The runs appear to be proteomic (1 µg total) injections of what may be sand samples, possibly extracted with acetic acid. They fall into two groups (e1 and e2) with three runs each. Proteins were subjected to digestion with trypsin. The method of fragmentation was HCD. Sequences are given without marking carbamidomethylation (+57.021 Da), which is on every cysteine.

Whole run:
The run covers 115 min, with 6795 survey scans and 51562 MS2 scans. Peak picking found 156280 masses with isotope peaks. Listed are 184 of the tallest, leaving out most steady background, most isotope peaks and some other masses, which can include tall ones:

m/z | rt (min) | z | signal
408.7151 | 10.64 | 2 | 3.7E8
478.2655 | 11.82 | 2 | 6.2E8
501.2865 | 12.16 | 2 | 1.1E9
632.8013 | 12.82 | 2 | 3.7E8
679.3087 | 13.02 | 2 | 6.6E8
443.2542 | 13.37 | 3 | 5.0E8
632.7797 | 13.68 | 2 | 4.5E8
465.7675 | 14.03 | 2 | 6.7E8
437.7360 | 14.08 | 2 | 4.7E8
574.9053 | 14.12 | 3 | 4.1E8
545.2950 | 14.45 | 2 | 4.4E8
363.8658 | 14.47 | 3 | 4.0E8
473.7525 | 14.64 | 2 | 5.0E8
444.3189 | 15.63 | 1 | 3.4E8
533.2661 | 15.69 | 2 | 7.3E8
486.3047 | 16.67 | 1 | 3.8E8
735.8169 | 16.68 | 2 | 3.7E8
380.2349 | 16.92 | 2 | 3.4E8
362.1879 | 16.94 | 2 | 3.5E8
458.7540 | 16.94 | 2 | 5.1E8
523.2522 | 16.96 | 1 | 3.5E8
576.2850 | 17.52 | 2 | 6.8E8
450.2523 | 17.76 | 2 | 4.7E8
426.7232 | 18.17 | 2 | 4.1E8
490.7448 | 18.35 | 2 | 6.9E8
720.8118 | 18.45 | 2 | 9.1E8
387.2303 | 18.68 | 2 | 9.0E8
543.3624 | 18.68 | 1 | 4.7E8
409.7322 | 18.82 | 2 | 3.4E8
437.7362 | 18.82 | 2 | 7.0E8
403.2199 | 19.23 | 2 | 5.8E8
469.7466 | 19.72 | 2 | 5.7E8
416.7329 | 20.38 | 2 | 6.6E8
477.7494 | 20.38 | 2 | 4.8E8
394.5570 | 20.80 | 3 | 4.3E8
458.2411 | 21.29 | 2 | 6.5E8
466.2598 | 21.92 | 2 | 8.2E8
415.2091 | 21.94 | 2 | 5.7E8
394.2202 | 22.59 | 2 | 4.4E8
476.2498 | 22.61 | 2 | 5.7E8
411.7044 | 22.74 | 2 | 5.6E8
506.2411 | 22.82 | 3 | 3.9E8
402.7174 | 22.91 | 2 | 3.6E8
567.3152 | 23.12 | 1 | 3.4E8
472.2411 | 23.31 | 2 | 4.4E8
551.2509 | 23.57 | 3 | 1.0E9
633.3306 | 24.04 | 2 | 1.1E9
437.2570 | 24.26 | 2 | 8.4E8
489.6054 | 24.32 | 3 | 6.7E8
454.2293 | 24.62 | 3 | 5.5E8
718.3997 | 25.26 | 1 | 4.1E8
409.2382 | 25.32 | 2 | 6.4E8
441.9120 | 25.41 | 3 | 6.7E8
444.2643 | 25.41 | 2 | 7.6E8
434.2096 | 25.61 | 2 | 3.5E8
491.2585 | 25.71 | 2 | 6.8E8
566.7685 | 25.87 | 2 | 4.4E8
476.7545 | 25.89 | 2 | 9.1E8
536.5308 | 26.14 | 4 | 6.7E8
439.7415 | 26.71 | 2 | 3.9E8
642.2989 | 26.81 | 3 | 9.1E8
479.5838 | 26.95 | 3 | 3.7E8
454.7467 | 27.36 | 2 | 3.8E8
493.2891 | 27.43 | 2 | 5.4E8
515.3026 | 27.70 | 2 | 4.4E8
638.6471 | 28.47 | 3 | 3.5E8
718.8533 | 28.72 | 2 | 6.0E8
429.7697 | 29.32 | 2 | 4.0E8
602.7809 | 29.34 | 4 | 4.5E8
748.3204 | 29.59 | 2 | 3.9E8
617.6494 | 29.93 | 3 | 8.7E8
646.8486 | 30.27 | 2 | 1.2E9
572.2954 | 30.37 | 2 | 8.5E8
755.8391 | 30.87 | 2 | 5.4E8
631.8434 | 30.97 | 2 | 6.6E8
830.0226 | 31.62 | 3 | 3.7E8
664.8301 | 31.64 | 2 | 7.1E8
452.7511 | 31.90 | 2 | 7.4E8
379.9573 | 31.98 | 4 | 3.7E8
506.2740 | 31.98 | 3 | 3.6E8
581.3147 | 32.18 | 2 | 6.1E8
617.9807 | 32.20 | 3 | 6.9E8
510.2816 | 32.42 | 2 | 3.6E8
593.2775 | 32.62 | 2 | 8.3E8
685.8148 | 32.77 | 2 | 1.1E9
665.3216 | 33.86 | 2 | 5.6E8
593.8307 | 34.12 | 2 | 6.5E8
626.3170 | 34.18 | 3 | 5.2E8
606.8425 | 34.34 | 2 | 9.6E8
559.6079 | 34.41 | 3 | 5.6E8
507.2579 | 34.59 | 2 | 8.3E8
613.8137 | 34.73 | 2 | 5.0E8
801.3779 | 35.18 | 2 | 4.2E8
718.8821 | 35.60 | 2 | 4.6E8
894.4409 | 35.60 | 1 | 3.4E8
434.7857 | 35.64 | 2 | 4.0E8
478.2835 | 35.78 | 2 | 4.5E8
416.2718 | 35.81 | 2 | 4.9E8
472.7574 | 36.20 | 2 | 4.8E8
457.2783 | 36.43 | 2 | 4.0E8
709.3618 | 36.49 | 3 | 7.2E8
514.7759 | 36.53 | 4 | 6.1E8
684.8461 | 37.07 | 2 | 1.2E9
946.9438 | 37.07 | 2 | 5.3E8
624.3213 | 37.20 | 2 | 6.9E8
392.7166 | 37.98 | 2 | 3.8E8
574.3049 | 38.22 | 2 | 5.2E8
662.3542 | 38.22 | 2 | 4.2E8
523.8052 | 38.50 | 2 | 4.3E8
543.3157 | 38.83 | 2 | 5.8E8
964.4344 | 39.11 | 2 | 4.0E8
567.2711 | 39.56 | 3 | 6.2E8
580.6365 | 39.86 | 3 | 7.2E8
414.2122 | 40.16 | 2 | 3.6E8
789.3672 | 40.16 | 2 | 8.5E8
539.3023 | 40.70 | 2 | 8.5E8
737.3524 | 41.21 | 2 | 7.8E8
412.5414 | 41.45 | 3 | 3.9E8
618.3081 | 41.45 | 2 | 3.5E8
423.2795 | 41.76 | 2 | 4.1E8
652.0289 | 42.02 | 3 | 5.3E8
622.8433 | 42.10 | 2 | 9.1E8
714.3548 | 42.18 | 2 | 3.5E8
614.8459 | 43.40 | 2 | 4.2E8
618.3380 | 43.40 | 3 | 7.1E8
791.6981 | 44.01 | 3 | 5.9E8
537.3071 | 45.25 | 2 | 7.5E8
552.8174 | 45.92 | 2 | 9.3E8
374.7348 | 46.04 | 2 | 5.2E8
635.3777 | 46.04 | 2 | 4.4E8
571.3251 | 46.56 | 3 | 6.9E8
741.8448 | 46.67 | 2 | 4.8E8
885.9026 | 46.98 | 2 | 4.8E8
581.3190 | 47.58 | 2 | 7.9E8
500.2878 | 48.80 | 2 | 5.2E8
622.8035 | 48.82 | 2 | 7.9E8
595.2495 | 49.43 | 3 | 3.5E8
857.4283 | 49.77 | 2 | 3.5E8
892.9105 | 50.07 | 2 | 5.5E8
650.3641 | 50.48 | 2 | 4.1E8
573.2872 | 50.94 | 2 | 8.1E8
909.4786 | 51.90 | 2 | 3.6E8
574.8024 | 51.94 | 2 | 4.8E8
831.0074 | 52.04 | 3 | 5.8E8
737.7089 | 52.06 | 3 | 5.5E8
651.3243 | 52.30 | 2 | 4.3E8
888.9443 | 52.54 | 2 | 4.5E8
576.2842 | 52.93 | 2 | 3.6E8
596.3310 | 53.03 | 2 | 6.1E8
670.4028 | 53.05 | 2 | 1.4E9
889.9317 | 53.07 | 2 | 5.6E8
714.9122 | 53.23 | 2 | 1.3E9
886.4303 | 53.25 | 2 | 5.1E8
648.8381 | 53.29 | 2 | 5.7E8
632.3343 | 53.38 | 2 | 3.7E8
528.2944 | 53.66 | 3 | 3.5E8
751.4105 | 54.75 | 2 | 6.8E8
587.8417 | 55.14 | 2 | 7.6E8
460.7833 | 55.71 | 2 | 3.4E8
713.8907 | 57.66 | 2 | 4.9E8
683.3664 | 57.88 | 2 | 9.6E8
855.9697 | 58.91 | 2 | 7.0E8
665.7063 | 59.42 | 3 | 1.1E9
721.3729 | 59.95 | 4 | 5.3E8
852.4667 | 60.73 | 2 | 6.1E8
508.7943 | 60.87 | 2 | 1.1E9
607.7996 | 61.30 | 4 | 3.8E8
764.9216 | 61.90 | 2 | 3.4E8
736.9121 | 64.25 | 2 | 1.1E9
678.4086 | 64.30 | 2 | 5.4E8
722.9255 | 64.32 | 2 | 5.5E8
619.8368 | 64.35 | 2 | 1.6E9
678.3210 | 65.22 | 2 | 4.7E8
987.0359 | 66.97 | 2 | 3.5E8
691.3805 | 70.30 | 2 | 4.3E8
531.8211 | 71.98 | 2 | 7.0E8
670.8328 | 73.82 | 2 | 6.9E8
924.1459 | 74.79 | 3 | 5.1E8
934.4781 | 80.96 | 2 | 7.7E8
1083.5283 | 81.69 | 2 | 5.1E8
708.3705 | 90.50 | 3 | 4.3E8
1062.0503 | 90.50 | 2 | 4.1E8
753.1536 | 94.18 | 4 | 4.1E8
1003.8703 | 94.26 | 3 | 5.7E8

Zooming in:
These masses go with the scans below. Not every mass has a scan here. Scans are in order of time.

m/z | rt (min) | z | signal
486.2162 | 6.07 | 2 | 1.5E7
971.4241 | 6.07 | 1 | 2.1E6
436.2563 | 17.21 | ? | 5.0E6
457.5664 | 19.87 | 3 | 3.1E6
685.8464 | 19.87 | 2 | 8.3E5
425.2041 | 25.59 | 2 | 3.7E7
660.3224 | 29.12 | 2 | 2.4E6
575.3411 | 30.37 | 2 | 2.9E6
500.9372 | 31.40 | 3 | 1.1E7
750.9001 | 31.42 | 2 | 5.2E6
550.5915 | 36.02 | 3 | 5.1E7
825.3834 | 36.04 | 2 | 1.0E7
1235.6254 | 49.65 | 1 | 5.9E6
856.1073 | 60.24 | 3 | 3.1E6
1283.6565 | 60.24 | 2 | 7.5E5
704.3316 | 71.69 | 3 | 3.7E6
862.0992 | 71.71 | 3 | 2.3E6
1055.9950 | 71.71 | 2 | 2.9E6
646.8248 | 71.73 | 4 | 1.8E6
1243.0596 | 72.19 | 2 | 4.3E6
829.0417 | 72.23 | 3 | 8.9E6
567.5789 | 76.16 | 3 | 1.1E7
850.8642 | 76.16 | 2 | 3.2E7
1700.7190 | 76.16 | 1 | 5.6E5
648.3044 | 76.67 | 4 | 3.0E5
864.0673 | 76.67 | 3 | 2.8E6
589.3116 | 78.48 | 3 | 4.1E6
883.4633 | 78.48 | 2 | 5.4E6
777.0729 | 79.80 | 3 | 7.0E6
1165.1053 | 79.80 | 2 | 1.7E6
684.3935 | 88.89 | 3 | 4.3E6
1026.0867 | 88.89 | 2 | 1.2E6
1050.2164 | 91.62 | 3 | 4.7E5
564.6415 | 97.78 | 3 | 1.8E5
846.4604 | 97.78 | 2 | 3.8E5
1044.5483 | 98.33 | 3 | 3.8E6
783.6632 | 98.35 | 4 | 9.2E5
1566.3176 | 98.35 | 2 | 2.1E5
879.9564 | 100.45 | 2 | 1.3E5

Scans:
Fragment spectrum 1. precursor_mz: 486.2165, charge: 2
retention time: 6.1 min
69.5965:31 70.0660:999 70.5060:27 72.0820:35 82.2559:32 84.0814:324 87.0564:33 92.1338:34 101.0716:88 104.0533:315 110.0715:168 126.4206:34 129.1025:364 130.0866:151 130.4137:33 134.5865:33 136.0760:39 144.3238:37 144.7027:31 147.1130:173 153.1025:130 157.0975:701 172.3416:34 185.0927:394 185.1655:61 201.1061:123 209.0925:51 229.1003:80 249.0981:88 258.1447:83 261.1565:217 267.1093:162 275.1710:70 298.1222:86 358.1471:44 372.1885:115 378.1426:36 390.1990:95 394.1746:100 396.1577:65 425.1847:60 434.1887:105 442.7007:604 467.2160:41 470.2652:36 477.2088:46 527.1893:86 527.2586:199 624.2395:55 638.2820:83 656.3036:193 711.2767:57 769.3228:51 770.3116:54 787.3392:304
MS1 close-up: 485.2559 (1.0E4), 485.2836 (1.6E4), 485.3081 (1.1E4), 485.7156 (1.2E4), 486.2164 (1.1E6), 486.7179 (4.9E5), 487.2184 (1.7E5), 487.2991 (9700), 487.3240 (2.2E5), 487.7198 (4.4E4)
Fragment annotation: [(147.1130, "y1 +K"), (261.1565, "y2 +N"), (390.1990, "y3 +E"), (527.2586, "y4 +H"), (656.3036, "y5 +E"), (787.3392, "y6 +M"), (394.1746, "y6 2+"), (442.7007, "y7 2+ +P"), (185.0927, "b2 +SP"), (711.2767, "b6"), (129.1025, "y1-H2O"), (130.0866, "y1-NH3"), (372.1885, "y3-H2O"), (770.3116, "y6-NH3"), (434.1887, "y7-NH3 2+"), (298.1222, "b3-H2O"), (157.0975, "a2"), (477.2088, "p-H2O 2+"), (201.1061, "internal PM-CO"), (229.1003, "internal PM"), (249.0981, "internal EH-H2O"), (267.1093, "internal EH"), (527.1893, "internal MEHE"), (70.0660, "immonium P"), (84.0814, "immonium K-NH3"), (87.0564, "immonium N"), (104.0533, "immonium M"), (110.0715, "immonium H")]
Suggested sequence: SPMEHENK, 0.99

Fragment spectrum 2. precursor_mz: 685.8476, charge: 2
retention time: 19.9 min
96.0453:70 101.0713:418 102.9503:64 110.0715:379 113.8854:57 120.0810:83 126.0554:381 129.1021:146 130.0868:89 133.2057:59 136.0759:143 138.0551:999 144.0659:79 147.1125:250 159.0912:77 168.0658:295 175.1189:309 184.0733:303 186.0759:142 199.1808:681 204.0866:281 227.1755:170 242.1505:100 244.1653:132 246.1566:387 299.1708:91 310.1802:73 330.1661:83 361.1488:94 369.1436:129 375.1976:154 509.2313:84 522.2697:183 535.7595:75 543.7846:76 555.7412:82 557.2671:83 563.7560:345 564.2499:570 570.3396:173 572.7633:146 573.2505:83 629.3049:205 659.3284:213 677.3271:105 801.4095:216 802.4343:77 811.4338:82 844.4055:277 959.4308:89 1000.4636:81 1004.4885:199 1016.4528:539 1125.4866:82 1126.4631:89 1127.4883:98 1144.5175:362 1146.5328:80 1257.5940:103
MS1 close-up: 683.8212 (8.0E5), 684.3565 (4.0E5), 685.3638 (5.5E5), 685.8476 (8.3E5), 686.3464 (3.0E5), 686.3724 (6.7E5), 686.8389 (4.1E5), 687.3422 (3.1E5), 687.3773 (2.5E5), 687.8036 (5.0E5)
Fragment annotation: [(175.1189, "y1 +R"), (246.1566, "y2 +A"), (375.1976, "y3 +E"), (522.2697, "y4 +F"), (659.3284, "y5 +H"), (844.4055, "y7 +GQ"), (959.4308, "y8 +D"), (1016.4528, "y9 +G"), (1144.5175, "y10 +Q"), (572.7633, "y10 2+"), (1257.5940, "y11 +L"), (629.3049, "y11 2+"), (227.1755, "b2 +IL"), (1127.4883, "y10-NH3"), (563.7560, "y10-H2O 2+"), (564.2499, "y10-NH3 2+"), (199.1808, "a2"), (677.3271, "p-NH3 2+"), (242.1505, "internal LQ"), (299.1708, "internal LQG"), (101.0713, "immonium Q"), (110.0715, "immonium H"), (120.0810, "immonium F")]
Suggested sequence: ILQGDGQHFEAR, 0.99

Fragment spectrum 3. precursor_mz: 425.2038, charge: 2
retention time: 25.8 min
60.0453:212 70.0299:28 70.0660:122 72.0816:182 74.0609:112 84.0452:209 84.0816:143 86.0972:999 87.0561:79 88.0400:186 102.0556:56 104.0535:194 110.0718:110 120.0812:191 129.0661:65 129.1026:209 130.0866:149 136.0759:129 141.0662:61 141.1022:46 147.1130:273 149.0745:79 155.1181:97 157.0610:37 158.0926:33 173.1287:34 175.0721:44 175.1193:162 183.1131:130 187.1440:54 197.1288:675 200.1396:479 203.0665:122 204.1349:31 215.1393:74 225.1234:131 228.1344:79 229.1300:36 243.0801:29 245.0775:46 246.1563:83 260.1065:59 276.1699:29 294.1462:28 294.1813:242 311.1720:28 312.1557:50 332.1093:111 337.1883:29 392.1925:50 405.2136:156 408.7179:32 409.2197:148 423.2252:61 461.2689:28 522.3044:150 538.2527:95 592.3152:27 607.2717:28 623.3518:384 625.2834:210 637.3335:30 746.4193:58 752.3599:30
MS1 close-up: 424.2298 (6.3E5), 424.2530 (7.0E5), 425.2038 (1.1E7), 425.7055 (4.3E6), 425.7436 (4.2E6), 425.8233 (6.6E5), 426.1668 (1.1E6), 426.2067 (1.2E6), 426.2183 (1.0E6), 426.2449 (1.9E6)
Fragment annotation: [(147.1130, "y1 +K"), (294.1813, "y2 +F"), (423.2252, "y3 +E"), (538.2527, "y4 +D"), (197.1288, "b2 +VP"), (312.1557, "b3 +D"), (129.1026, "y1-H2O"), (130.0866, "y1-NH3"), (276.1699, "y2-H2O"), (405.2136, "y3-H2O"), (294.1462, "b3-H2O"), (70.0660, "immonium P"), (72.0816, "immonium V"), (84.0452, "immonium E-H2O"), (84.0816, "immonium K-NH3"), (88.0400, "immonium D"), (102.0556, "immonium E"), (120.0812, "immonium F")]
Suggested sequence: VPDDEFK, 0.95

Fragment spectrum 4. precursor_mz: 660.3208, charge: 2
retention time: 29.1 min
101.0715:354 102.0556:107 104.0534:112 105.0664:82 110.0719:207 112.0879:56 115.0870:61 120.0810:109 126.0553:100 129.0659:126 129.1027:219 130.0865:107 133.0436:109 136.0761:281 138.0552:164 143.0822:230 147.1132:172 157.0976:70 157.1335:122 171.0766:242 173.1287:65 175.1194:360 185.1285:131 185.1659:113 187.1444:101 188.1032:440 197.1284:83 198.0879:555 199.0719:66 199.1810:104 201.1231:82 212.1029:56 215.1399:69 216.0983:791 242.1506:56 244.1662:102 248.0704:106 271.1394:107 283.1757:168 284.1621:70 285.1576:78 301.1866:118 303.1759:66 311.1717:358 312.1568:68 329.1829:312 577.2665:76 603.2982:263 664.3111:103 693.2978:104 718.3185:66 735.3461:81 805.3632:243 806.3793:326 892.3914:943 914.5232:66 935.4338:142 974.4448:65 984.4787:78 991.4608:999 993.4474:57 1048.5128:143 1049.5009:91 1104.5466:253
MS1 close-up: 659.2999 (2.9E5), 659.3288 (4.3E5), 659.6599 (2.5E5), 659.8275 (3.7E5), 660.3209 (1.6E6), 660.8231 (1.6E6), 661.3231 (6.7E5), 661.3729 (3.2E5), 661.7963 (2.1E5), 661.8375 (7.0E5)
Fragment annotation: [(175.1194, "y1 +R"), (303.1759, "y2 +Q"), (603.2982, "y4 +NW"), (805.3632, "y6 +SD"), (892.3914, "y7 +S"), (991.4608, "y8 +V"), (1104.5466, "y9 +I"), (216.0983, "b2 +NT"), (329.1829, "b3 +I"), (198.0879, "b2-H2O"), (199.0719, "b2-NH3"), (311.1717, "b3-H2O"), (312.1568, "b3-NH3"), (188.1032, "a2"), (301.1866, "a3"), (187.1444, "internal TI-CO"), (197.1284, "internal TI-H2O"), (215.1399, "internal TI"), (101.0715, "immonium Q"), (112.0879, "immonium R-NH3")]
Suggested sequence: NTIVSSDNWQR, 0.99

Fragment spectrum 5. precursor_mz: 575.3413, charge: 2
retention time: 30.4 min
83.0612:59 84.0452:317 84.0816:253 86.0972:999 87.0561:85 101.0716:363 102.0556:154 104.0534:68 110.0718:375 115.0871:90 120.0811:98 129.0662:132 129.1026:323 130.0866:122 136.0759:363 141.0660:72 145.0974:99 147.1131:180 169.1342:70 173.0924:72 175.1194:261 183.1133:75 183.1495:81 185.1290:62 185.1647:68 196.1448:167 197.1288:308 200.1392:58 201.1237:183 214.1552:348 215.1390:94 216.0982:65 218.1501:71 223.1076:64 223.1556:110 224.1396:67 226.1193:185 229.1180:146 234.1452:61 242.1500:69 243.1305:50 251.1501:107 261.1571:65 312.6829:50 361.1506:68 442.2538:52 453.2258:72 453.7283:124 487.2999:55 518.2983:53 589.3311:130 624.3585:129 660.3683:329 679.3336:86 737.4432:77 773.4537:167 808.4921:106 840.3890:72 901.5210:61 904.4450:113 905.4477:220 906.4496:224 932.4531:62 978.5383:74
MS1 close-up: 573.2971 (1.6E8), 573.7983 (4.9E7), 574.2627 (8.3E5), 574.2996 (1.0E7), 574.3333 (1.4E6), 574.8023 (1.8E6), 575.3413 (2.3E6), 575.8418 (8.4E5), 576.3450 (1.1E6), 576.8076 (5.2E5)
Fragment annotation: [(175.1194, "y1 +R"), (487.2999, "y4 +QLA"), (624.3585, "y5 +H"), (312.6829, "y5 2+"), (737.4432, "y6 +L"), (229.1180, "b2 +EV"), (102.0556, "a1"), (201.1237, "a2"), (84.0452, "immonium E-H2O"), (86.0972, "immonium L/I"), (101.0716, "immonium Q"), (110.0718, "immonium H")]
Suggested sequence: EVIALHQLAR, 0.99
Probable co-eluting peptide: YSQIAAEITR, 2+, precursor 576.31. Ions: y4 518.2983, y5 589.3311, y6 660.3683, y7 773.4537

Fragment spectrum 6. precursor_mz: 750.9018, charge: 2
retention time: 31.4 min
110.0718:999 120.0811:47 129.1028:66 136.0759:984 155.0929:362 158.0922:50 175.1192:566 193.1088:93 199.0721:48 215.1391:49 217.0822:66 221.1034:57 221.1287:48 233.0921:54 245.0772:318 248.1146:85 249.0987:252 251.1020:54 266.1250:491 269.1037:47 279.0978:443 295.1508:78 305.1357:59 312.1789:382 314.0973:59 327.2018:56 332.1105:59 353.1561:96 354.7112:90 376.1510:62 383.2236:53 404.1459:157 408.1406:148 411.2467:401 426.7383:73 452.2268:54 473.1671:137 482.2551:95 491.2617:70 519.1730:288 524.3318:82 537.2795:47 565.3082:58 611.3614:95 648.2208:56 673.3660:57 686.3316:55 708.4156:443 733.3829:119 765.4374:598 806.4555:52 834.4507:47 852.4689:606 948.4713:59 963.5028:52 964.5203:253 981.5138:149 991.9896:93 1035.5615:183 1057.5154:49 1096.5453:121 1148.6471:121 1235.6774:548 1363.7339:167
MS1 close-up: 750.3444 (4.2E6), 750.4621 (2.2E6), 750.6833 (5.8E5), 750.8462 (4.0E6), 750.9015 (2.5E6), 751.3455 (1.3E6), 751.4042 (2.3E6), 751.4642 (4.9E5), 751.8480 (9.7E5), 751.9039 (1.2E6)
Fragment annotation: [(175.1192, "y1 +R"), (452.2268, "y3 +NY"), (565.3082, "y4 +I"), (806.4555, "y6 +QI"), (964.5203, "y8 +GT"), (1035.5615, "y9 +A"), (1148.6471, "y10 +L"), (1235.6774, "y11 +S"), (1363.7339, "y12 +Q"), (266.1250, "b2 +HQ"), (353.1561, "b3 +S"), (537.2795, "b5 +LA"), (158.0922, "y1-NH3"), (673.3660, "y12-H2O 2+"), (248.1146, "b2-H2O"), (249.0987, "b2-NH3"), (110.0718, "immonium H"), (136.0759, "immonium Y")]
Suggested sequence: HQSLAGTQIINYR, 0.99

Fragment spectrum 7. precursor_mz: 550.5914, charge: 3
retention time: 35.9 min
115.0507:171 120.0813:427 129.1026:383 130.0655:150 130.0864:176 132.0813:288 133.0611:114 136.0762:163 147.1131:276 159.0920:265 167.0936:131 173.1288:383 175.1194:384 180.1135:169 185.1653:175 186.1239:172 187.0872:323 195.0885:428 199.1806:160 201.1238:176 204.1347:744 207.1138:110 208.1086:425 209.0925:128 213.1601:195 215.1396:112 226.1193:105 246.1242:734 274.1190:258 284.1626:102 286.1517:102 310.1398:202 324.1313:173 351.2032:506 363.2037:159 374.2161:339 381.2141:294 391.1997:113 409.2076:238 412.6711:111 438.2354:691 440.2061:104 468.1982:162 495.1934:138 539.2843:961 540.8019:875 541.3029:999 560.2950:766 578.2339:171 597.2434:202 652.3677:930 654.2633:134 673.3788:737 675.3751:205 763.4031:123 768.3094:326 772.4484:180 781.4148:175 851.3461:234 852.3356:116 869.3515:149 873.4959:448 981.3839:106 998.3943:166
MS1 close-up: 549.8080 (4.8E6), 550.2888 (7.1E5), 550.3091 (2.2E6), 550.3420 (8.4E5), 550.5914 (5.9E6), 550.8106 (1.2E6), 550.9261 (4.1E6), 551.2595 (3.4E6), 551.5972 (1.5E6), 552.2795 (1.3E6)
Fragment annotation: [(147.1131, "y1 +K"), (204.1347, "y2 +G"), (351.2032, "y3 +F"), (438.2354, "y4 +S"), (539.2843, "y5 +T"), (652.3677, "y6 +L"), (781.4148, "y7 +E"), (274.1190, "b2 +SW"), (468.1982, "b4 +GH"), (597.2434, "b5 +E"), (654.2633, "b6 +G"), (768.3094, "b7 +N"), (869.3515, "b8 +T"), (998.3943, "b9 +E"), (129.1026, "y1-H2O"), (130.0864, "y1-NH3"), (186.1239, "y2-H2O"), (763.4031, "y7-H2O"), (851.3461, "b8-H2O"), (852.3356, "b8-NH3"), (246.1242, "a2"), (440.2061, "a4"), (167.0936, "internal GH-CO"), (195.0885, "internal GH"), (215.1396, "internal LT"), (324.1313, "internal GHE"), (120.0813, "immonium F"), (159.0920, "immonium W")]
Suggested sequence: SWGHEGNTELTSFGK, 0.99
Probable co-eluting peptide: QPTVLWAQR, 2+, precursor 549.81. Ions: y1 175.1194, b2 226.1193, y3 374.2161, y4 560.2950, y5 673.3788, y6 772.4484, y7 873.4959

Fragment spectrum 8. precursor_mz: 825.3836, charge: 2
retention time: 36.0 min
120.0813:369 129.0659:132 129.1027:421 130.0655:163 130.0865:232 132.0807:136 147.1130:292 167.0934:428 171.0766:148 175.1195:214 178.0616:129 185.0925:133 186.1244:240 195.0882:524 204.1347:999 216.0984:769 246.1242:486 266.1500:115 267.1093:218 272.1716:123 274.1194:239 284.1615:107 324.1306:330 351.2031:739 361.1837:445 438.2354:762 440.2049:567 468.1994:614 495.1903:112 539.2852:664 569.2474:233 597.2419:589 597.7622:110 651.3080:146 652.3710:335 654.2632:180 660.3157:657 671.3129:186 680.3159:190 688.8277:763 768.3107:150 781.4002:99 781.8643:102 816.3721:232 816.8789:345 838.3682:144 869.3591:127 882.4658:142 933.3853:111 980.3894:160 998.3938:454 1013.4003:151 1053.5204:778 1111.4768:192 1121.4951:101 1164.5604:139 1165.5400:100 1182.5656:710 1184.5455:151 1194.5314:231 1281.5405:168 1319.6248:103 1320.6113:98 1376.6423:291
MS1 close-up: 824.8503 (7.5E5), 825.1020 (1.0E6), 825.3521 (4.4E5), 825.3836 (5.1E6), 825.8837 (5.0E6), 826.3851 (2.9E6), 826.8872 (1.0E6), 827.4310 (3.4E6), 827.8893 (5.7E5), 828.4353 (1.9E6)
Same neutral mass as scan 7, at another charge and at about the same time. Shared peaks include that scan's b8, b9, y1, y2, y3, y4, y5 and y6.
Fragment annotation: [(147.1130, "y1 +K"), (204.1347, "y2 +G"), (351.2031, "y3 +F"), (438.2354, "y4 +S"), (539.2852, "y5 +T"), (652.3710, "y6 +L"), (882.4658, "y8 +TE"), (1053.5204, "y10 +GN"), (1182.5656, "y11 +E"), (1319.6248, "y12 +H"), (660.3157, "y12 2+"), (1376.6423, "y13 +G"), (688.8277, "y13 2+"), (781.8643, "y14 2+ +W"), (274.1194, "b2 +SW"), (468.1994, "b4 +GH"), (597.2419, "b5 +E"), (654.2632, "b6 +G"), (768.3107, "b7 +N"), (869.3591, "b8 +T"), (998.3938, "b9 +E"), (1111.4768, "b10 +L"), (129.1027, "y1-H2O"), (130.0865, "y1-NH3"), (186.1244, "y2-H2O"), (1164.5604, "y11-H2O"), (1165.5400, "y11-NH3"), (651.3080, "y12-H2O 2+"), (680.3159, "y13-NH3 2+"), (980.3894, "b9-H2O"), (597.7622, "b11-H2O 2+"), (1281.5405, "b12-H2O"), (246.1242, "a2"), (440.2049, "a4"), (569.2474, "a5"), (816.3721, "p-H2O 2+"), (167.0934, "internal GH-CO"), (195.0882, "internal GH"), (216.0984, "internal NT"), (267.1093, "internal HE"), (324.1306, "internal GHE"), (120.0813, "immonium F"), (816.8789, "p-H2O 2+ M+1")]
Suggested sequence: SWGHEGNTELTSFGK, 0.99

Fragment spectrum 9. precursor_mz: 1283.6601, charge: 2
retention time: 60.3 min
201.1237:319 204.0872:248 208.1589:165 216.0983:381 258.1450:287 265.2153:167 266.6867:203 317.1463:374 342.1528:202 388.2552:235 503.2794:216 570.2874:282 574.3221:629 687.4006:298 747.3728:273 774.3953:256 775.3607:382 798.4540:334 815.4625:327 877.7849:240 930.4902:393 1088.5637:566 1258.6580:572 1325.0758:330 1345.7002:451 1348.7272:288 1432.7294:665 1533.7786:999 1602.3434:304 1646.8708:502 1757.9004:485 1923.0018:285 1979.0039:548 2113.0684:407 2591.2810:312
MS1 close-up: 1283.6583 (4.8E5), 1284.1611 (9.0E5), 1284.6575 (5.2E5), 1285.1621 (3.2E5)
Fragment annotation: [(388.2552, "y3 +LQK"), (503.2794, "y4 +D"), (574.3221, "y5 +A"), (687.4006, "y6 +L"), (815.4625, "y7 +Q"), (930.4902, "y8 +D"), (1088.5637, "y10 +SA"), (1258.6580, "y12 +GL"), (1345.7002, "y13 +S"), (1432.7294, "y14 +S"), (1533.7786, "y15 +T"), (1646.8708, "y16 +L"), (1979.0039, "y19 +GFQ"), (201.1237, "b2 +TV"), (258.1450, "y2-NH3"), (1757.9004, "y17-NH3"), (570.2874, "b6-H2O"), (775.3607, "b8-NH3"), (216.0983, "internal TN"), (317.1463, "internal TNT")]
Suggested sequence: TVTNTAGFQLTSSGLSADQLADLQK, 0.99

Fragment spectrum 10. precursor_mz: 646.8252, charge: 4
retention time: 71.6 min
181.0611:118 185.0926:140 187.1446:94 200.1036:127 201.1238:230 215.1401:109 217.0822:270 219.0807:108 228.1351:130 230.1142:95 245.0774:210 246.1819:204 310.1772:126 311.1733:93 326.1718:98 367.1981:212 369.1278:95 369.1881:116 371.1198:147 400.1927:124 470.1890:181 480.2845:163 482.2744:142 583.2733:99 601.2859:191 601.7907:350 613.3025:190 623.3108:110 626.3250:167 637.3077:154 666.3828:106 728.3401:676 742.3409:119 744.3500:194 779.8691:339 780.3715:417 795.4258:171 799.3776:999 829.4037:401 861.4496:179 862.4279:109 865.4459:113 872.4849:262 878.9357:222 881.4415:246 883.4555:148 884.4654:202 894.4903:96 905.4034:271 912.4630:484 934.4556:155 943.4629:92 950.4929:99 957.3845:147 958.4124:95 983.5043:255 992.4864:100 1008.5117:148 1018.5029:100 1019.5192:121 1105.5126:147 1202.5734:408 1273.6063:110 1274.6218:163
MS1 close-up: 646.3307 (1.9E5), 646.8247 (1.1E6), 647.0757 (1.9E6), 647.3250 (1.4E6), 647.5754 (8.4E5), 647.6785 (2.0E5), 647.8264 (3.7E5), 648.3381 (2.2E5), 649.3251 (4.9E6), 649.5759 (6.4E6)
Fragment annotation: [(246.1819, "y2 +VK"), (742.3409, "y6"), (905.4034, "y7 +Y"), (1105.5126, "y9 +SI"), (1202.5734, "y10 +P"), (601.7907, "y10 2+"), (1273.6063, "y11 +A"), (637.3077, "y11 2+"), (369.1881, "b3 +RPD"), (482.2744, "b4 +I"), (728.3401, "b6 +MD"), (799.3776, "b7 +A"), (400.1927, "b7 2+"), (912.4630, "b8 +L"), (983.5043, "b9 +A"), (780.3715, "b21 3+"), (884.4654, "a8"), (185.0926, "internal PS"), (200.1036, "internal AQ"), (201.1238, "internal SI"), (326.1718, "internal PDI")]
Suggested sequence: RPDIMDALAQSIAPSIYEHDDVK, 0.99

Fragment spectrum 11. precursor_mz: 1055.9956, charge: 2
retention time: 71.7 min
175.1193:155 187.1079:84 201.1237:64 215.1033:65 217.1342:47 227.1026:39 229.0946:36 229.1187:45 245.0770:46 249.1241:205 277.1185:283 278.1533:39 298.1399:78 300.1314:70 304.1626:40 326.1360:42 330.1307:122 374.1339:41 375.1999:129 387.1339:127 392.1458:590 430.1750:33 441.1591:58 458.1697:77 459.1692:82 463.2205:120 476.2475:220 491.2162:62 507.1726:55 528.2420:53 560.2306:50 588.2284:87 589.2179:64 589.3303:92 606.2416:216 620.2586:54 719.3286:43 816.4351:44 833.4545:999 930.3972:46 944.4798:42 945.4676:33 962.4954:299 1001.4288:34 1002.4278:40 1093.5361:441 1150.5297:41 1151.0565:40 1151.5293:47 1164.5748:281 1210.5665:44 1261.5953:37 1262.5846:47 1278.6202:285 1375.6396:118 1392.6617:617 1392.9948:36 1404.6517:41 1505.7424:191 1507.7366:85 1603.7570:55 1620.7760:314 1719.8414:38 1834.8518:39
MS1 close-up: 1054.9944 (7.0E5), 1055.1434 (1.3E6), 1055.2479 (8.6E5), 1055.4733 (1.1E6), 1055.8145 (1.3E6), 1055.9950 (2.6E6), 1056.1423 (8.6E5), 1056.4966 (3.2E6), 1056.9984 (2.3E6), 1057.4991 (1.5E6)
Fragment annotation: [(175.1193, "y1 +R"), (304.1626, "y2 +E"), (375.1999, "y3 +A"), (476.2475, "y4 +T"), (589.3303, "y5 +L"), (833.4545, "y7 +PF"), (962.4954, "y8 +E"), (1093.5361, "y9 +M"), (1164.5748, "y10 +A"), (1278.6202, "y11 +N"), (1392.6617, "y12 +N"), (1505.7424, "y13 +I"), (1620.7760, "y14 +D"), (1719.8414, "y15 +V"), (277.1185, "b2 +FE"), (392.1458, "b3 +D"), (491.2162, "b4 +V"), (606.2416, "b5 +D"), (719.3286, "b6 +I"), (816.4351, "y7-NH3"), (944.4798, "y8-H2O"), (945.4676, "y8-NH3"), (1261.5953, "y11-NH3"), (1375.6396, "y12-NH3"), (1603.7570, "y14-NH3"), (374.1339, "b3-H2O"), (588.2284, "b5-H2O"), (1001.4288, "b9-NH3"), (249.1241, "a2"), (463.2205, "a4"), (187.1079, "internal DV-CO"), (201.1237, "internal DI-CO"), (215.1033, "internal DV"), (227.1026, "internal EP"), (229.0946, "internal NN"), (229.1187, "internal DI"), (245.0770, "internal ED"), (300.1314, "internal NNA"), (330.1307, "internal DVD"), (1002.4278, "b9-NH3 M+1")]
Suggested sequence: FEDVDINNAMEPFLTAER, 0.99

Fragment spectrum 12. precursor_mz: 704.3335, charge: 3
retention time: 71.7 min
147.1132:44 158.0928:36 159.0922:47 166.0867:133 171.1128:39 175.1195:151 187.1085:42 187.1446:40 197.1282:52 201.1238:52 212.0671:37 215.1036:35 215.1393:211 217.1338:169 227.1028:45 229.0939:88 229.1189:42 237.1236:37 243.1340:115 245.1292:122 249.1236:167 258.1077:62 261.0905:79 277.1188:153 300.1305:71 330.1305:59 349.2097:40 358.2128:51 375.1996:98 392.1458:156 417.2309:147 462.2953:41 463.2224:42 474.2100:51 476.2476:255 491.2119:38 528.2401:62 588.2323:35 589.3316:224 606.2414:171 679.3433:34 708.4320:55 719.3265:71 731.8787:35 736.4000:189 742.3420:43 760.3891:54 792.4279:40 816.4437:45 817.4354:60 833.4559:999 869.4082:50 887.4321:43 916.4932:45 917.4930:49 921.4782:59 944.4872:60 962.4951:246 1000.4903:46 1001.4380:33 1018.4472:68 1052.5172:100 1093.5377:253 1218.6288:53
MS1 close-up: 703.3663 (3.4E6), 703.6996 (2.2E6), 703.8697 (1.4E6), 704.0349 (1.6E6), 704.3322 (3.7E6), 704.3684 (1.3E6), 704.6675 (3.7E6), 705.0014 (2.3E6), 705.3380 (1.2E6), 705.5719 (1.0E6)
The same neutral mass as scan 11, in a different charge state and at about the same time. The peaks in common include that scan's b6, y1, y3, y4, y5, y7, y8 and y9.
Fragment annotation: [(175.1195, "y1 +R"), (375.1996, "y3 +AE"), (476.2476, "y4 +T"), (589.3316, "y5 +L"), (736.4000, "y6 +F"), (833.4559, "y7 +P"), (417.2309, "y7 2+"), (962.4951, "y8 +E"), (1093.5377, "y9 +M"), (277.1188, "b2 +FE"), (392.1458, "b3 +D"), (491.2119, "b4 +V"), (606.2414, "b5 +D"), (719.3265, "b6 +I"), (1018.4472, "b9 +NNA"), (158.0928, "y1-NH3"), (944.4872, "y8-H2O"), (588.2323, "b5-H2O"), (249.1236, "a2"), (463.2224, "a4"), (187.1085, "internal DV-CO"), (187.1446, "internal LT-CO"), (197.1282, "internal LT-H2O"), (201.1238, "internal DI-CO"), (215.1036, "internal DV"), (215.1393, "internal LT"), (217.1338, "internal PF-CO"), (227.1028, "internal EP"), (229.0939, "internal NN"), (229.1189, "internal DI"), (245.1292, "internal PF"), (261.0905, "internal ME"), (300.1305, "internal NNA"), (330.1305, "internal DVD"), (358.2128, "internal PFL")]
Suggested sequence: FEDVDINNAMEPFLTAER, 0.99

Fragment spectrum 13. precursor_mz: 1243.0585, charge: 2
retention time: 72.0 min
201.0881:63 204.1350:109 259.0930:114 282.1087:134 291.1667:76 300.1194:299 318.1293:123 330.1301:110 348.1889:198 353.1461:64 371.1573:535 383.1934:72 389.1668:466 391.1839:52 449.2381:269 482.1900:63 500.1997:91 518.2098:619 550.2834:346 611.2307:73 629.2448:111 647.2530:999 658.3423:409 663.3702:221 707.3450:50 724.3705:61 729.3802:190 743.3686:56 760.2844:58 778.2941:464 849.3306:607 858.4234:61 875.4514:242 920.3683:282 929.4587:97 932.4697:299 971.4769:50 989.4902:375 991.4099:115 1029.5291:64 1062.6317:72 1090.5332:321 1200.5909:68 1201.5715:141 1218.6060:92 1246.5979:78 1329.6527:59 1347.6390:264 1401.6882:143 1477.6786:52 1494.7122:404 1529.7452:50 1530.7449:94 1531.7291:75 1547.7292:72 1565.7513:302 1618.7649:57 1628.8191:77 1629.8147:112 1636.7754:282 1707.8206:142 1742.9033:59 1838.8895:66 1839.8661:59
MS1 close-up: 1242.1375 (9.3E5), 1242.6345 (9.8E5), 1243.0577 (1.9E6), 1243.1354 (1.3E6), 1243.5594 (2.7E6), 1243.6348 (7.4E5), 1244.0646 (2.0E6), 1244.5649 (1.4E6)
Fragment annotation: [(204.1350, "y2 +GK"), (291.1667, "y3 +S"), (348.1889, "y4 +G"), (449.2381, "y5 +T"), (550.2834, "y6 +T"), (663.3702, "y7 +L"), (875.4514, "y9 +PD"), (932.4697, "y10 +G"), (989.4902, "y11 +G"), (1090.5332, "y12 +T"), (1218.6060, "y13 +Q"), (1347.6390, "y14 +E"), (1494.7122, "y15 +F"), (1565.7513, "y16 +A"), (1636.7754, "y17 +A"), (1707.8206, "y18 +A"), (318.1293, "b3 +(+42.01)-SST"), (389.1668, "b4 +A"), (518.2098, "b5 +E"), (647.2530, "b6 +E"), (778.2941, "b7 +M"), (849.3306, "b8 +A"), (920.3683, "b9 +A"), (991.4099, "b10 +A"), (858.4234, "y9-NH3"), (971.4769, "y11-H2O"), (1200.5909, "y13-H2O"), (1201.5715, "y13-NH3"), (1477.6786, "y15-NH3"), (1547.7292, "y16-H2O"), (1618.7649, "y17-H2O"), (300.1194, "b3-H2O"), (371.1573, "b4-H2O"), (500.1997, "b5-H2O"), (629.2448, "b6-H2O"), (760.2844, "b7-H2O"), (201.0881, "internal AE"), (259.0930, "internal EE"), (330.1301, "internal AEE"), (383.1934, "internal GPDL")]
Suggested sequence: (+42.01)-SSTAEEMAAAFEQTGGPDLTTGSGK, 0.99
Probable co-eluting peptide: GVLADGTQIVEGVTDVAEAPVADEK, 2+, precursor 1242.13. Ions: y3 391.1839, y6 658.3423, y7 729.3802, y9 929.4587, y15 1529.7452

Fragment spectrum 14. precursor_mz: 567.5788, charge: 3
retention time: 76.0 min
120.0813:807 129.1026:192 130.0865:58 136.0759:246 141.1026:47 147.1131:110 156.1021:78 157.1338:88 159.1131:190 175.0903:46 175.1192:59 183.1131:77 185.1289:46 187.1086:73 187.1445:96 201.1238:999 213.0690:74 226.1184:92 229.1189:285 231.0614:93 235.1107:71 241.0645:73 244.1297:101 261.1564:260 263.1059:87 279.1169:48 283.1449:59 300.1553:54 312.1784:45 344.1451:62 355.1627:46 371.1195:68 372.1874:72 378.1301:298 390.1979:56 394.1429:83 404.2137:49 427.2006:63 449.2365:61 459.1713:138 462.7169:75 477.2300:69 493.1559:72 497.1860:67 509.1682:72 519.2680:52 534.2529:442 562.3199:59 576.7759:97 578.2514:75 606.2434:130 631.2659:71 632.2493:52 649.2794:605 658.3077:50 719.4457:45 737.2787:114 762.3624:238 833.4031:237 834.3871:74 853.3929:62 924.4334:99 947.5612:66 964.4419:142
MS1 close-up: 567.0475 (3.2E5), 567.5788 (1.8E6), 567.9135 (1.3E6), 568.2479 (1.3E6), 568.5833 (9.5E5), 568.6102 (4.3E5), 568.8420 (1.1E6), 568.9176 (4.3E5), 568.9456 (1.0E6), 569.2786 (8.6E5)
Fragment annotation: [(147.1131, "y1 +K"), (261.1564, "y2 +N"), (390.1979, "y3 +E"), (477.2300, "y4 +S"), (534.2529, "y5 +G"), (649.2794, "y6 +D"), (762.3624, "y7 +L"), (833.4031, "y8 +A"), (964.4419, "y9 +M"), (229.1189, "b2 +DI"), (344.1451, "b3 +D"), (459.1713, "b4 +D"), (606.2434, "b5 +F"), (737.2787, "b6 +M"), (129.1026, "y1-H2O"), (130.0865, "y1-NH3"), (244.1297, "y2-NH3"), (372.1874, "y3-H2O"), (631.2659, "y6-H2O"), (632.2493, "y6-NH3"), (201.1238, "a2"), (157.1338, "internal AL-CO"), (185.1289, "internal AL"), (231.0614, "internal DD"), (279.1169, "internal FM"), (300.1553, "internal ALD"), (378.1301, "internal DDF"), (394.1429, "internal DFM"), (509.1682, "internal DDFM"), (120.0813, "immonium F")]
Suggested sequence: DIDDFMMALDGSENK, 0.99

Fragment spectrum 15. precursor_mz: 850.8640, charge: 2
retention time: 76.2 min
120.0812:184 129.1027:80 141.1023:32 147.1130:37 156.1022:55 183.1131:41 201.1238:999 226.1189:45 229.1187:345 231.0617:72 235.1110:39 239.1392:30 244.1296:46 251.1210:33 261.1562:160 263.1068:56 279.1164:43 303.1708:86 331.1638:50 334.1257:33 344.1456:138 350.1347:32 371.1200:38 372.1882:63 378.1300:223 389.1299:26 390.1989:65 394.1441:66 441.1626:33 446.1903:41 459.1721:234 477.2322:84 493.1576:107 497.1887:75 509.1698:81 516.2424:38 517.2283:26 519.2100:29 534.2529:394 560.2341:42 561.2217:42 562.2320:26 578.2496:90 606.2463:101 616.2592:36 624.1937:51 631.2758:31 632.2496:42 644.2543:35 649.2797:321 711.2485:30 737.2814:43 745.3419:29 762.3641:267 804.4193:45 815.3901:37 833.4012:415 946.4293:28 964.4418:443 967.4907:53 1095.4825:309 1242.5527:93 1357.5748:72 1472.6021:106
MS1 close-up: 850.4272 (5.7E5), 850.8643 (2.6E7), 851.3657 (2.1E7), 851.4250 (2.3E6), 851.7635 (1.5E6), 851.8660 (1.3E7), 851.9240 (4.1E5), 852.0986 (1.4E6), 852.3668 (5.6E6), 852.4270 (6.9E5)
The same neutral mass as scan 14, in a different charge state and at about the same time. Recurring here: scan 14's y2, y3, y4, y5, y6, y7, y8 and y9.
Fragment annotation: [(147.1130, "y1 +K"), (261.1562, "y2 +N"), (390.1989, "y3 +E"), (477.2322, "y4 +S"), (534.2529, "y5 +G"), (649.2797, "y6 +D"), (762.3641, "y7 +L"), (833.4012, "y8 +A"), (964.4418, "y9 +M"), (1095.4825, "y10 +M"), (1242.5527, "y11 +F"), (1357.5748, "y12 +D"), (1472.6021, "y13 +D"), (229.1187, "b2 +DI"), (344.1456, "b3 +D"), (459.1721, "b4 +D"), (606.2463, "b5 +F"), (737.2814, "b6 +M"), (129.1027, "y1-H2O"), (244.1296, "y2-NH3"), (372.1882, "y3-H2O"), (516.2424, "y5-H2O"), (517.2283, "y5-NH3"), (632.2496, "y6-NH3"), (745.3419, "y7-NH3"), (815.3901, "y8-H2O"), (946.4293, "y9-H2O"), (441.1626, "b4-H2O"), (201.1238, "a2"), (578.2496, "a5"), (231.0617, "internal DD"), (251.1210, "internal FM-CO"), (279.1164, "internal FM"), (334.1257, "internal MMA"), (378.1300, "internal DDF"), (389.1299, "internal DGSE"), (394.1441, "internal DFM"), (509.1698, "internal DDFM"), (120.0812, "immonium F")]
Suggested sequence: DIDDFMMALDGSENK, 0.99

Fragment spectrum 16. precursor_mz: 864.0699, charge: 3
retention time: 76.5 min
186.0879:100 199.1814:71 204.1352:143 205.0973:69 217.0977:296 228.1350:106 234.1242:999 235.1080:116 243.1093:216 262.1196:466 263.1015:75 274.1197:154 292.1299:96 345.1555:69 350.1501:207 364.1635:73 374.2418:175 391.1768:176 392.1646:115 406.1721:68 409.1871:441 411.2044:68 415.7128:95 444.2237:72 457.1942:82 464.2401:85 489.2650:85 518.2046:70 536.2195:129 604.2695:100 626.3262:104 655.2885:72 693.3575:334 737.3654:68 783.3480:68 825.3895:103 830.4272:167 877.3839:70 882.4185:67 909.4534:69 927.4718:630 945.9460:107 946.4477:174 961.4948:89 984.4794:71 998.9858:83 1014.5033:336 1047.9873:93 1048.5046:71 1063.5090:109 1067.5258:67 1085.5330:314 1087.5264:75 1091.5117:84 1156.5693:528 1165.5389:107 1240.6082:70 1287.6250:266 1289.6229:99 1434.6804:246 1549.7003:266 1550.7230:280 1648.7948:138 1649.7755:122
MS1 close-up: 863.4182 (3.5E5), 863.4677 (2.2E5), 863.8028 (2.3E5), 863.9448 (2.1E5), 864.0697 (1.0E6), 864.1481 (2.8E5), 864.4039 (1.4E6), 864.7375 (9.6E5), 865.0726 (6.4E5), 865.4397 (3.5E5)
Fragment annotation: [(204.1352, "y2 +GK"), (374.2418, "y4 +GL"), (489.2650, "y5 +D"), (693.3575, "y7 +GF"), (830.4272, "y8 +H"), (415.7128, "y8 2+"), (927.4718, "y9 +P"), (464.2401, "y9 2+"), (1014.5033, "y10 +S"), (1085.5330, "y11 +A"), (1156.5693, "y12 +A"), (1287.6250, "y13 +M"), (1434.6804, "y14 +F"), (1549.7003, "y15 +D"), (1648.7948, "y16 +V"), (945.9460, "y19 2+ +GGQ"), (1047.9873, "y21 2+ +GF"), (1091.5117, "y22 2+ +S"), (262.1196, "b2 +NF"), (409.1871, "b3 +F"), (909.4534, "y9-H2O"), (1067.5258, "y11-H2O"), (391.1768, "b3-H2O"), (392.1646, "b3-NH3"), (536.2195, "b5-NH3"), (234.1242, "a2"), (186.0879, "internal GQ"), (205.0973, "internal GF"), (217.0977, "internal FS-H2O"), (228.1350, "internal QV"), (235.1080, "internal FS"), (243.1093, "internal GGQ"), (263.1015, "internal DF"), (274.1197, "internal FSG-H2O"), (292.1299, "internal FSG"), (946.4477, "y19 2+ M+1")]
Suggested sequence: NFFSGFGGQVDFMAASPHGFDGLGK, 0.99

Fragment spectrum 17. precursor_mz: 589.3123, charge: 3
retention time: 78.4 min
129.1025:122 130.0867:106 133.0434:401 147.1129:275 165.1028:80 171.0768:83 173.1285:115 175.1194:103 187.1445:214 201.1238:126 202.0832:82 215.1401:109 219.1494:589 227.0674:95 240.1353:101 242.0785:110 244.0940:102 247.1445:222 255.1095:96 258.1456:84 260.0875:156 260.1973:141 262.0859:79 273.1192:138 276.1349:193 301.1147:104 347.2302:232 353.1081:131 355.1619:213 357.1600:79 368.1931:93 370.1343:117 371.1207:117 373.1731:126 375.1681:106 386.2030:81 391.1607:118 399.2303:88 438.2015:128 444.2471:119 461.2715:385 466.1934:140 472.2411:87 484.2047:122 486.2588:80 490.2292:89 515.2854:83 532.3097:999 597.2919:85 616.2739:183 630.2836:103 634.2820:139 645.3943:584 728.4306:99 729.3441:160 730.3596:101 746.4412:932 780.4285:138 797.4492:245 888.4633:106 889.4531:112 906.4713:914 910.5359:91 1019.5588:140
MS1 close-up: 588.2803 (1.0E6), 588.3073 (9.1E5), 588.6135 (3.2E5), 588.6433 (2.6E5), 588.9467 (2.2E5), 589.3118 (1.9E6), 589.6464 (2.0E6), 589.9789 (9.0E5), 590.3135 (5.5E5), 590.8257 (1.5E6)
Fragment annotation: [(147.1129, "y1 +K"), (260.1973, "y2 +L"), (347.2302, "y3 +S"), (461.2715, "y4 +N"), (532.3097, "y5 +A"), (645.3943, "y6 +L"), (746.4412, "y7 +T"), (906.4713, "y8 +C"), (1019.5588, "y9 +L"), (247.1445, "b2 +VF"), (490.2292, "b4 +QD"), (634.2820, "b6 +GS"), (129.1025, "y1-H2O"), (130.0867, "y1-NH3"), (444.2471, "y4-NH3"), (515.2854, "y5-NH3"), (258.1456, "y5-NH3 2+"), (728.4306, "y7-H2O"), (888.4633, "y8-H2O"), (889.4531, "y8-NH3"), (616.2739, "b6-H2O"), (219.1494, "a2"), (173.1285, "internal SL-CO"), (187.1445, "internal TL-CO"), (201.1238, "internal SL"), (202.0832, "internal NS"), (215.1401, "internal TL"), (242.0785, "internal DGS-H2O"), (244.0940, "internal QD"), (255.1095, "internal ANS-H2O"), (260.0875, "internal DGS"), (262.0859, "internal CT"), (273.1192, "internal ANS"), (276.1349, "internal FQ"), (301.1147, "internal QDG"), (357.1600, "internal LCT-H2O"), (373.1731, "internal DGSL"), (375.1681, "internal LCT"), (386.2030, "internal LANS"), (391.1607, "internal FQD"), (133.0434, "immonium C(cam)")]
Suggested sequence: VFQDGSLLCTLANSLK, 0.99

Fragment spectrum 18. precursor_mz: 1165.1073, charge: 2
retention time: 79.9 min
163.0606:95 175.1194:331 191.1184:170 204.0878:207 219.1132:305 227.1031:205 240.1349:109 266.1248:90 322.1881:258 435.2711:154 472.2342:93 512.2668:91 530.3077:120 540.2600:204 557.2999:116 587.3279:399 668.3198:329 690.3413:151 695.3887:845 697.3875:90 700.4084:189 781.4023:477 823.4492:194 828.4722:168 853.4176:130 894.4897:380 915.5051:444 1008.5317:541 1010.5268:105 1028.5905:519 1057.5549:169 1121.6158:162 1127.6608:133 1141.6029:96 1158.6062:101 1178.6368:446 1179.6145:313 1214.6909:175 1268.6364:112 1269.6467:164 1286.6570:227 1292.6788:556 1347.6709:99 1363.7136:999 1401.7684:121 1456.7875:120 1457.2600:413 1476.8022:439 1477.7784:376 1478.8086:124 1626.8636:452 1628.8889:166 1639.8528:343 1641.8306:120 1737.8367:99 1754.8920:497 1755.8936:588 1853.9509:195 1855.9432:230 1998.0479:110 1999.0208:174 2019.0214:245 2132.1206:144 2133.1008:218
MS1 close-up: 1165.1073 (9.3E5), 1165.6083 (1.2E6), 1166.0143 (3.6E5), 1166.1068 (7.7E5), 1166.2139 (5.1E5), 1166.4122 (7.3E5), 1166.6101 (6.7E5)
Fragment annotation: [(175.1194, "y1 +R"), (322.1881, "y2 +F"), (435.2711, "y3 +L"), (695.3887, "y5 +PY"), (823.4492, "y6 +Q"), (1008.5317, "y8 +GQ"), (1121.6158, "y9 +L"), (1178.6368, "y10 +G"), (1292.6788, "y11 +N"), (1363.7136, "y12 +A"), (1476.8022, "y13 +L"), (1639.8528, "y14 +Y"), (1754.8920, "y15 +D"), (1853.9509, "y16 +V"), (219.1132, "b2 +AF"), (690.3413, "b7"), (853.4176, "b8 +Y"), (191.1184, "a2"), (1755.8936, "y15 M+1")]
Suggested sequence: AFLGSVDYLANGLGQQPYLFR, 0.99

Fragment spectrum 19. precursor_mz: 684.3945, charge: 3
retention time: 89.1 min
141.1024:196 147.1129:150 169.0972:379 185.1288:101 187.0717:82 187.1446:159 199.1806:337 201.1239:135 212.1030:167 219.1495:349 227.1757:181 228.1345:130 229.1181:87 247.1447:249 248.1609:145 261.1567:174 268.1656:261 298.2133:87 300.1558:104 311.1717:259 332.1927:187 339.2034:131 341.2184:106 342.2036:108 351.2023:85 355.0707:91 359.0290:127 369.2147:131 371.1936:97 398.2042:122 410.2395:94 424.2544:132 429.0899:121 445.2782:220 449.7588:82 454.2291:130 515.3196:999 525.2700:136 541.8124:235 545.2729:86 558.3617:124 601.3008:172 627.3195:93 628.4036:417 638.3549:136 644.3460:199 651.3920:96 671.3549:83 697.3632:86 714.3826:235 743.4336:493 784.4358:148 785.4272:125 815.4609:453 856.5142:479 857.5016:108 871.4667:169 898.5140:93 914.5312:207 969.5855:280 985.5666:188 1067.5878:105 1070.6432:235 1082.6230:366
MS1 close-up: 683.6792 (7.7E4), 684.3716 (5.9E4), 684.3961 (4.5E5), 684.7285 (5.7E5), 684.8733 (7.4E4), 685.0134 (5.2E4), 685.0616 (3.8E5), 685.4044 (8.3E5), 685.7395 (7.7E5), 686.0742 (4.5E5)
Fragment annotation: [(147.1129, "y1 +K"), (261.1567, "y2 +N"), (332.1927, "y3 +A"), (445.2782, "y4 +L"), (558.3617, "y5 +I"), (815.4609, "y8 +ADA"), (914.5312, "y9 +V"), (985.5666, "y10 +A"), (1082.6230, "y11 +P"), (541.8124, "y11 2+"), (227.1757, "b2 +LL"), (601.3008, "b5 +EMN"), (714.3826, "b6 +L"), (898.5140, "b8 +LA"), (697.3632, "b6-NH3"), (199.1806, "a2"), (268.1656, "internal PAV"), (298.2133, "internal LLA"), (300.1558, "internal DAI"), (311.1717, "internal AAPA"), (339.2034, "internal APAV"), (341.2184, "internal NLL"), (371.1936, "internal ADAI"), (454.2291, "internal PAVAD"), (525.2700, "internal PAVADA")]
Suggested sequence: LLEMNLLAAPAVADAILANK, 0.99

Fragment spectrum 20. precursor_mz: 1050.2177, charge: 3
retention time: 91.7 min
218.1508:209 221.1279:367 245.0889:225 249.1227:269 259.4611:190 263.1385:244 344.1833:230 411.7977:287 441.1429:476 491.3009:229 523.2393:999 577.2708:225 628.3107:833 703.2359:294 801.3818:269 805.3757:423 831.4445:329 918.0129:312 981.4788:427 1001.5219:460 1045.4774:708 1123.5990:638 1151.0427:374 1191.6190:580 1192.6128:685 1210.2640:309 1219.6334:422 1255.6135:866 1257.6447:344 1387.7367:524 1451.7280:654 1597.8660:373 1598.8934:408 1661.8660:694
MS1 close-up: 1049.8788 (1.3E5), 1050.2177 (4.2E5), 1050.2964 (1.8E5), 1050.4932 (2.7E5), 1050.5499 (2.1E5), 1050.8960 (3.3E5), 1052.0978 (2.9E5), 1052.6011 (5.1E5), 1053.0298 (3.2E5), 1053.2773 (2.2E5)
Fragment annotation: [(801.3818, "y7"), (1045.4774, "y9 +PM(+15.99)"), (523.2393, "y9 2+"), (1255.6135, "y11 +PL"), (628.3107, "y11 2+"), (1451.7280, "y13 +PV"), (1661.8660, "y15 +PI"), (831.4445, "y15 2+"), (249.1227, "b2 +FT"), (805.3757, "b7"), (981.4788, "y9-CH4SO"), (1191.6190, "y11-CH4SO"), (1387.7367, "y13-CH4SO"), (1597.8660, "y15-CH4SO"), (221.1279, "a2"), (1192.6128, "y11-CH4SO M+1")]
Suggested sequence: FTNEVDVGQIGINVPIPVPLPM(+15.99)FSFTGSR selected as M+1, 0.80; else FTNEVDVGQIGINVPIPVPLP(+15.99)MFSFTGSR selected as M+1, 0.05; else anything else, 0.15

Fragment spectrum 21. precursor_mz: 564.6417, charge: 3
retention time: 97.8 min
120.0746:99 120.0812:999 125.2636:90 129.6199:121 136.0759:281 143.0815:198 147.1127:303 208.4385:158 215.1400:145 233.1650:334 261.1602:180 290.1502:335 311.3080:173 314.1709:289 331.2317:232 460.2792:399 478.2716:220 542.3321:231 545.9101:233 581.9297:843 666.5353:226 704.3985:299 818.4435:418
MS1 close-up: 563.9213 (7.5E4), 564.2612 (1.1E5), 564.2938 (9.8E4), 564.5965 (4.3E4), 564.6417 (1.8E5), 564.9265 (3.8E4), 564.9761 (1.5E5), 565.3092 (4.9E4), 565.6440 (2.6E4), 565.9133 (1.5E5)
Fragment annotation: [(147.1127, "y1 +K"), (331.2317, "y3 +AL"), (460.2792, "y4 +E"), (704.3985, "y6 +ML"), (818.4435, "y7 +N"), (143.0815, "b2 +AA"), (290.1502, "b3 +F"), (215.1400, "internal TL"), (233.1650, "internal FI-CO"), (261.1602, "internal FI"), (314.1709, "internal LEA"), (120.0812, "immonium F")]
Suggested sequence: AAFIETLQNMLEALK, 0.99

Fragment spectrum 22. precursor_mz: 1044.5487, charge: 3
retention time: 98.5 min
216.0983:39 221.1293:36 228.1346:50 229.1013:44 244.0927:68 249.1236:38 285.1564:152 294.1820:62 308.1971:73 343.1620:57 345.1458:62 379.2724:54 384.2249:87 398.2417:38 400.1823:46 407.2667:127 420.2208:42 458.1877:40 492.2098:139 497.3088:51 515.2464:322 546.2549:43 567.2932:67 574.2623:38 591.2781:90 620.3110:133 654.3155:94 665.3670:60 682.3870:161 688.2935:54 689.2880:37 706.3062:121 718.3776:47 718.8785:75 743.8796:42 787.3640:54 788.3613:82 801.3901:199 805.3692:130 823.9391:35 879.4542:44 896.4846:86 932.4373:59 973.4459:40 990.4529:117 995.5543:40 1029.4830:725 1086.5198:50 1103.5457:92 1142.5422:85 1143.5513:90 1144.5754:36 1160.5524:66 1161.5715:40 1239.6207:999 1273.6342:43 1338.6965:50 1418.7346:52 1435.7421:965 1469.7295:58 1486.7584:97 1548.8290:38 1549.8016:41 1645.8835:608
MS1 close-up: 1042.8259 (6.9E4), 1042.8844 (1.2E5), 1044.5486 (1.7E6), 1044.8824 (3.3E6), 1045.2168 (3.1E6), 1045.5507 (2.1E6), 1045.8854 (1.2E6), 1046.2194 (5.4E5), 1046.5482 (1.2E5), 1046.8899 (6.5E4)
Fragment annotation: [(420.2208, "y4"), (567.2932, "y5 +F"), (654.3155, "y6 +S"), (801.3901, "y7 +F"), (932.4373, "y8 +M"), (1029.4830, "y9 +P"), (515.2464, "y9 2+"), (1239.6207, "y11 +PL"), (620.3110, "y11 2+"), (1338.6965, "y12 +V"), (1435.7421, "y13 +P"), (718.3776, "y13 2+"), (1548.8290, "y14 +I"), (1645.8835, "y15 +P"), (249.1236, "b2 +FT"), (492.2098, "b4 +NE"), (591.2781, "b5 +V"), (706.3062, "b6 +D"), (805.3692, "b7 +V"), (990.4529, "b9 +GQ"), (1103.5457, "b10 +I"), (1160.5524, "b11 +G"), (1273.6342, "b12 +I"), (1486.7584, "b14 +NV"), (688.2935, "b6-H2O"), (787.3640, "b7-H2O"), (1086.5198, "b10-NH3"), (1142.5422, "b11-H2O"), (1469.7295, "b14-NH3"), (221.1293, "a2"), (216.0983, "internal TN"), (228.1346, "internal IN"), (229.1013, "internal PM"), (244.0927, "internal NE"), (285.1564, "internal VGQ"), (294.1820, "internal PVP"), (308.1971, "internal PIP"), (343.1620, "internal NEV"), (384.2249, "internal GINV"), (398.2417, "internal VGQI"), (400.1823, "internal DVGQ"), (407.2667, "internal VPIP"), (458.1877, "internal NEVD"), (718.8785, "y13 2+ M+1"), (1143.5513, "b11-H2O M+1")]
Suggested sequence: FTNEVDVGQIGINVPIPVPLPMFSFTGSR, 0.99

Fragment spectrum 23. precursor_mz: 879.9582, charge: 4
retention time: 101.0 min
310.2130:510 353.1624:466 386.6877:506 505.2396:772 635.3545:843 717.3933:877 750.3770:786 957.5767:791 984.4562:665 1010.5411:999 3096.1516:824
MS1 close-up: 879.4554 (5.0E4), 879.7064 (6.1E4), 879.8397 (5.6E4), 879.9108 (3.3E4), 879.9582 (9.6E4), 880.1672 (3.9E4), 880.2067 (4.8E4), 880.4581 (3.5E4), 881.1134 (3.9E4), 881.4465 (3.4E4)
Fragment annotation: [(635.3545, "y6"), (750.3770, "y7 +D"), (1010.5411, "y9 +FL"), (505.2396, "b5"), (717.3933, "b7 +LV"), (310.2130, "internal PLV")]
Suggested sequence: NATAFLVANSVNTSDYPLVAGQASIFLDGAFVNK selected as M+2, 0.55; else anything else, 0.45

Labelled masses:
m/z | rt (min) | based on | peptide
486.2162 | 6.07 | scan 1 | SPMEHENK
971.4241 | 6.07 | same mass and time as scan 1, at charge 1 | SPMEHENK
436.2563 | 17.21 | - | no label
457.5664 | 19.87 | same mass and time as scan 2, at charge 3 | ILQGDGQHFEAR
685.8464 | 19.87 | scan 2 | ILQGDGQHFEAR
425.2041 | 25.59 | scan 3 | VPDDEFK
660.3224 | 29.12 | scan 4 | NTIVSSDNWQR
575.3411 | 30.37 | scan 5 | EVIALHQLAR
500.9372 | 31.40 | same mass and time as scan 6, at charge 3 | HQSLAGTQIINYR
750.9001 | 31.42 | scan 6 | HQSLAGTQIINYR
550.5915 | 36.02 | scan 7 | SWGHEGNTELTSFGK
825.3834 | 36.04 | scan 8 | SWGHEGNTELTSFGK
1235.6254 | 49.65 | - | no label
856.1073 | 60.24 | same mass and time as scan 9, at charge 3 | TVTNTAGFQLTSSGLSADQLADLQK
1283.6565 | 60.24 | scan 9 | TVTNTAGFQLTSSGLSADQLADLQK
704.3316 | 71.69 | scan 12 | FEDVDINNAMEPFLTAER
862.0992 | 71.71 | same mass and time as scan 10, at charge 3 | RPDIMDALAQSIAPSIYEHDDVK
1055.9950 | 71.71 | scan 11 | FEDVDINNAMEPFLTAER
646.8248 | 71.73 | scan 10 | RPDIMDALAQSIAPSIYEHDDVK
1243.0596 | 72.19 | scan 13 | (+42.01)-SSTAEEMAAAFEQTGGPDLTTGSGK
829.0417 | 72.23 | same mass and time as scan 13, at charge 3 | (+42.01)-SSTAEEMAAAFEQTGGPDLTTGSGK
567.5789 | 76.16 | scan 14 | DIDDFMMALDGSENK
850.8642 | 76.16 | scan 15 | DIDDFMMALDGSENK
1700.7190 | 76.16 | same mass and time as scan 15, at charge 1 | DIDDFMMALDGSENK
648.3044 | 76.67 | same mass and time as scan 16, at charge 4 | NFFSGFGGQVDFMAASPHGFDGLGK
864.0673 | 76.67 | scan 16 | NFFSGFGGQVDFMAASPHGFDGLGK
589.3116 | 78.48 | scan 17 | VFQDGSLLCTLANSLK
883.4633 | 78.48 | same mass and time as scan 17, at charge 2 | VFQDGSLLCTLANSLK
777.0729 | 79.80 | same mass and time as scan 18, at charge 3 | AFLGSVDYLANGLGQQPYLFR
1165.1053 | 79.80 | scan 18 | AFLGSVDYLANGLGQQPYLFR
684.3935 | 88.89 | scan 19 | LLEMNLLAAPAVADAILANK
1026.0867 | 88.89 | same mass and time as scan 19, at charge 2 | LLEMNLLAAPAVADAILANK
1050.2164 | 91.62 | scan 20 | FTNEVDVGQIGINVPIPVPLPM(+15.99)FSFTGSR selected as M+1 (site uncertain)
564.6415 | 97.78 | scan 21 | AAFIETLQNMLEALK
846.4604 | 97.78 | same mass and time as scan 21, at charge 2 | AAFIETLQNMLEALK
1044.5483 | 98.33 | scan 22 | FTNEVDVGQIGINVPIPVPLPMFSFTGSR
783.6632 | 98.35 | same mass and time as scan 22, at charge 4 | FTNEVDVGQIGINVPIPVPLPMFSFTGSR
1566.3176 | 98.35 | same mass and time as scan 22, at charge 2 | FTNEVDVGQIGINVPIPVPLPMFSFTGSR
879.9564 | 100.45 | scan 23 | NATAFLVANSVNTSDYPLVAGQASIFLDGAFVNK selected as M+2 (uncertain)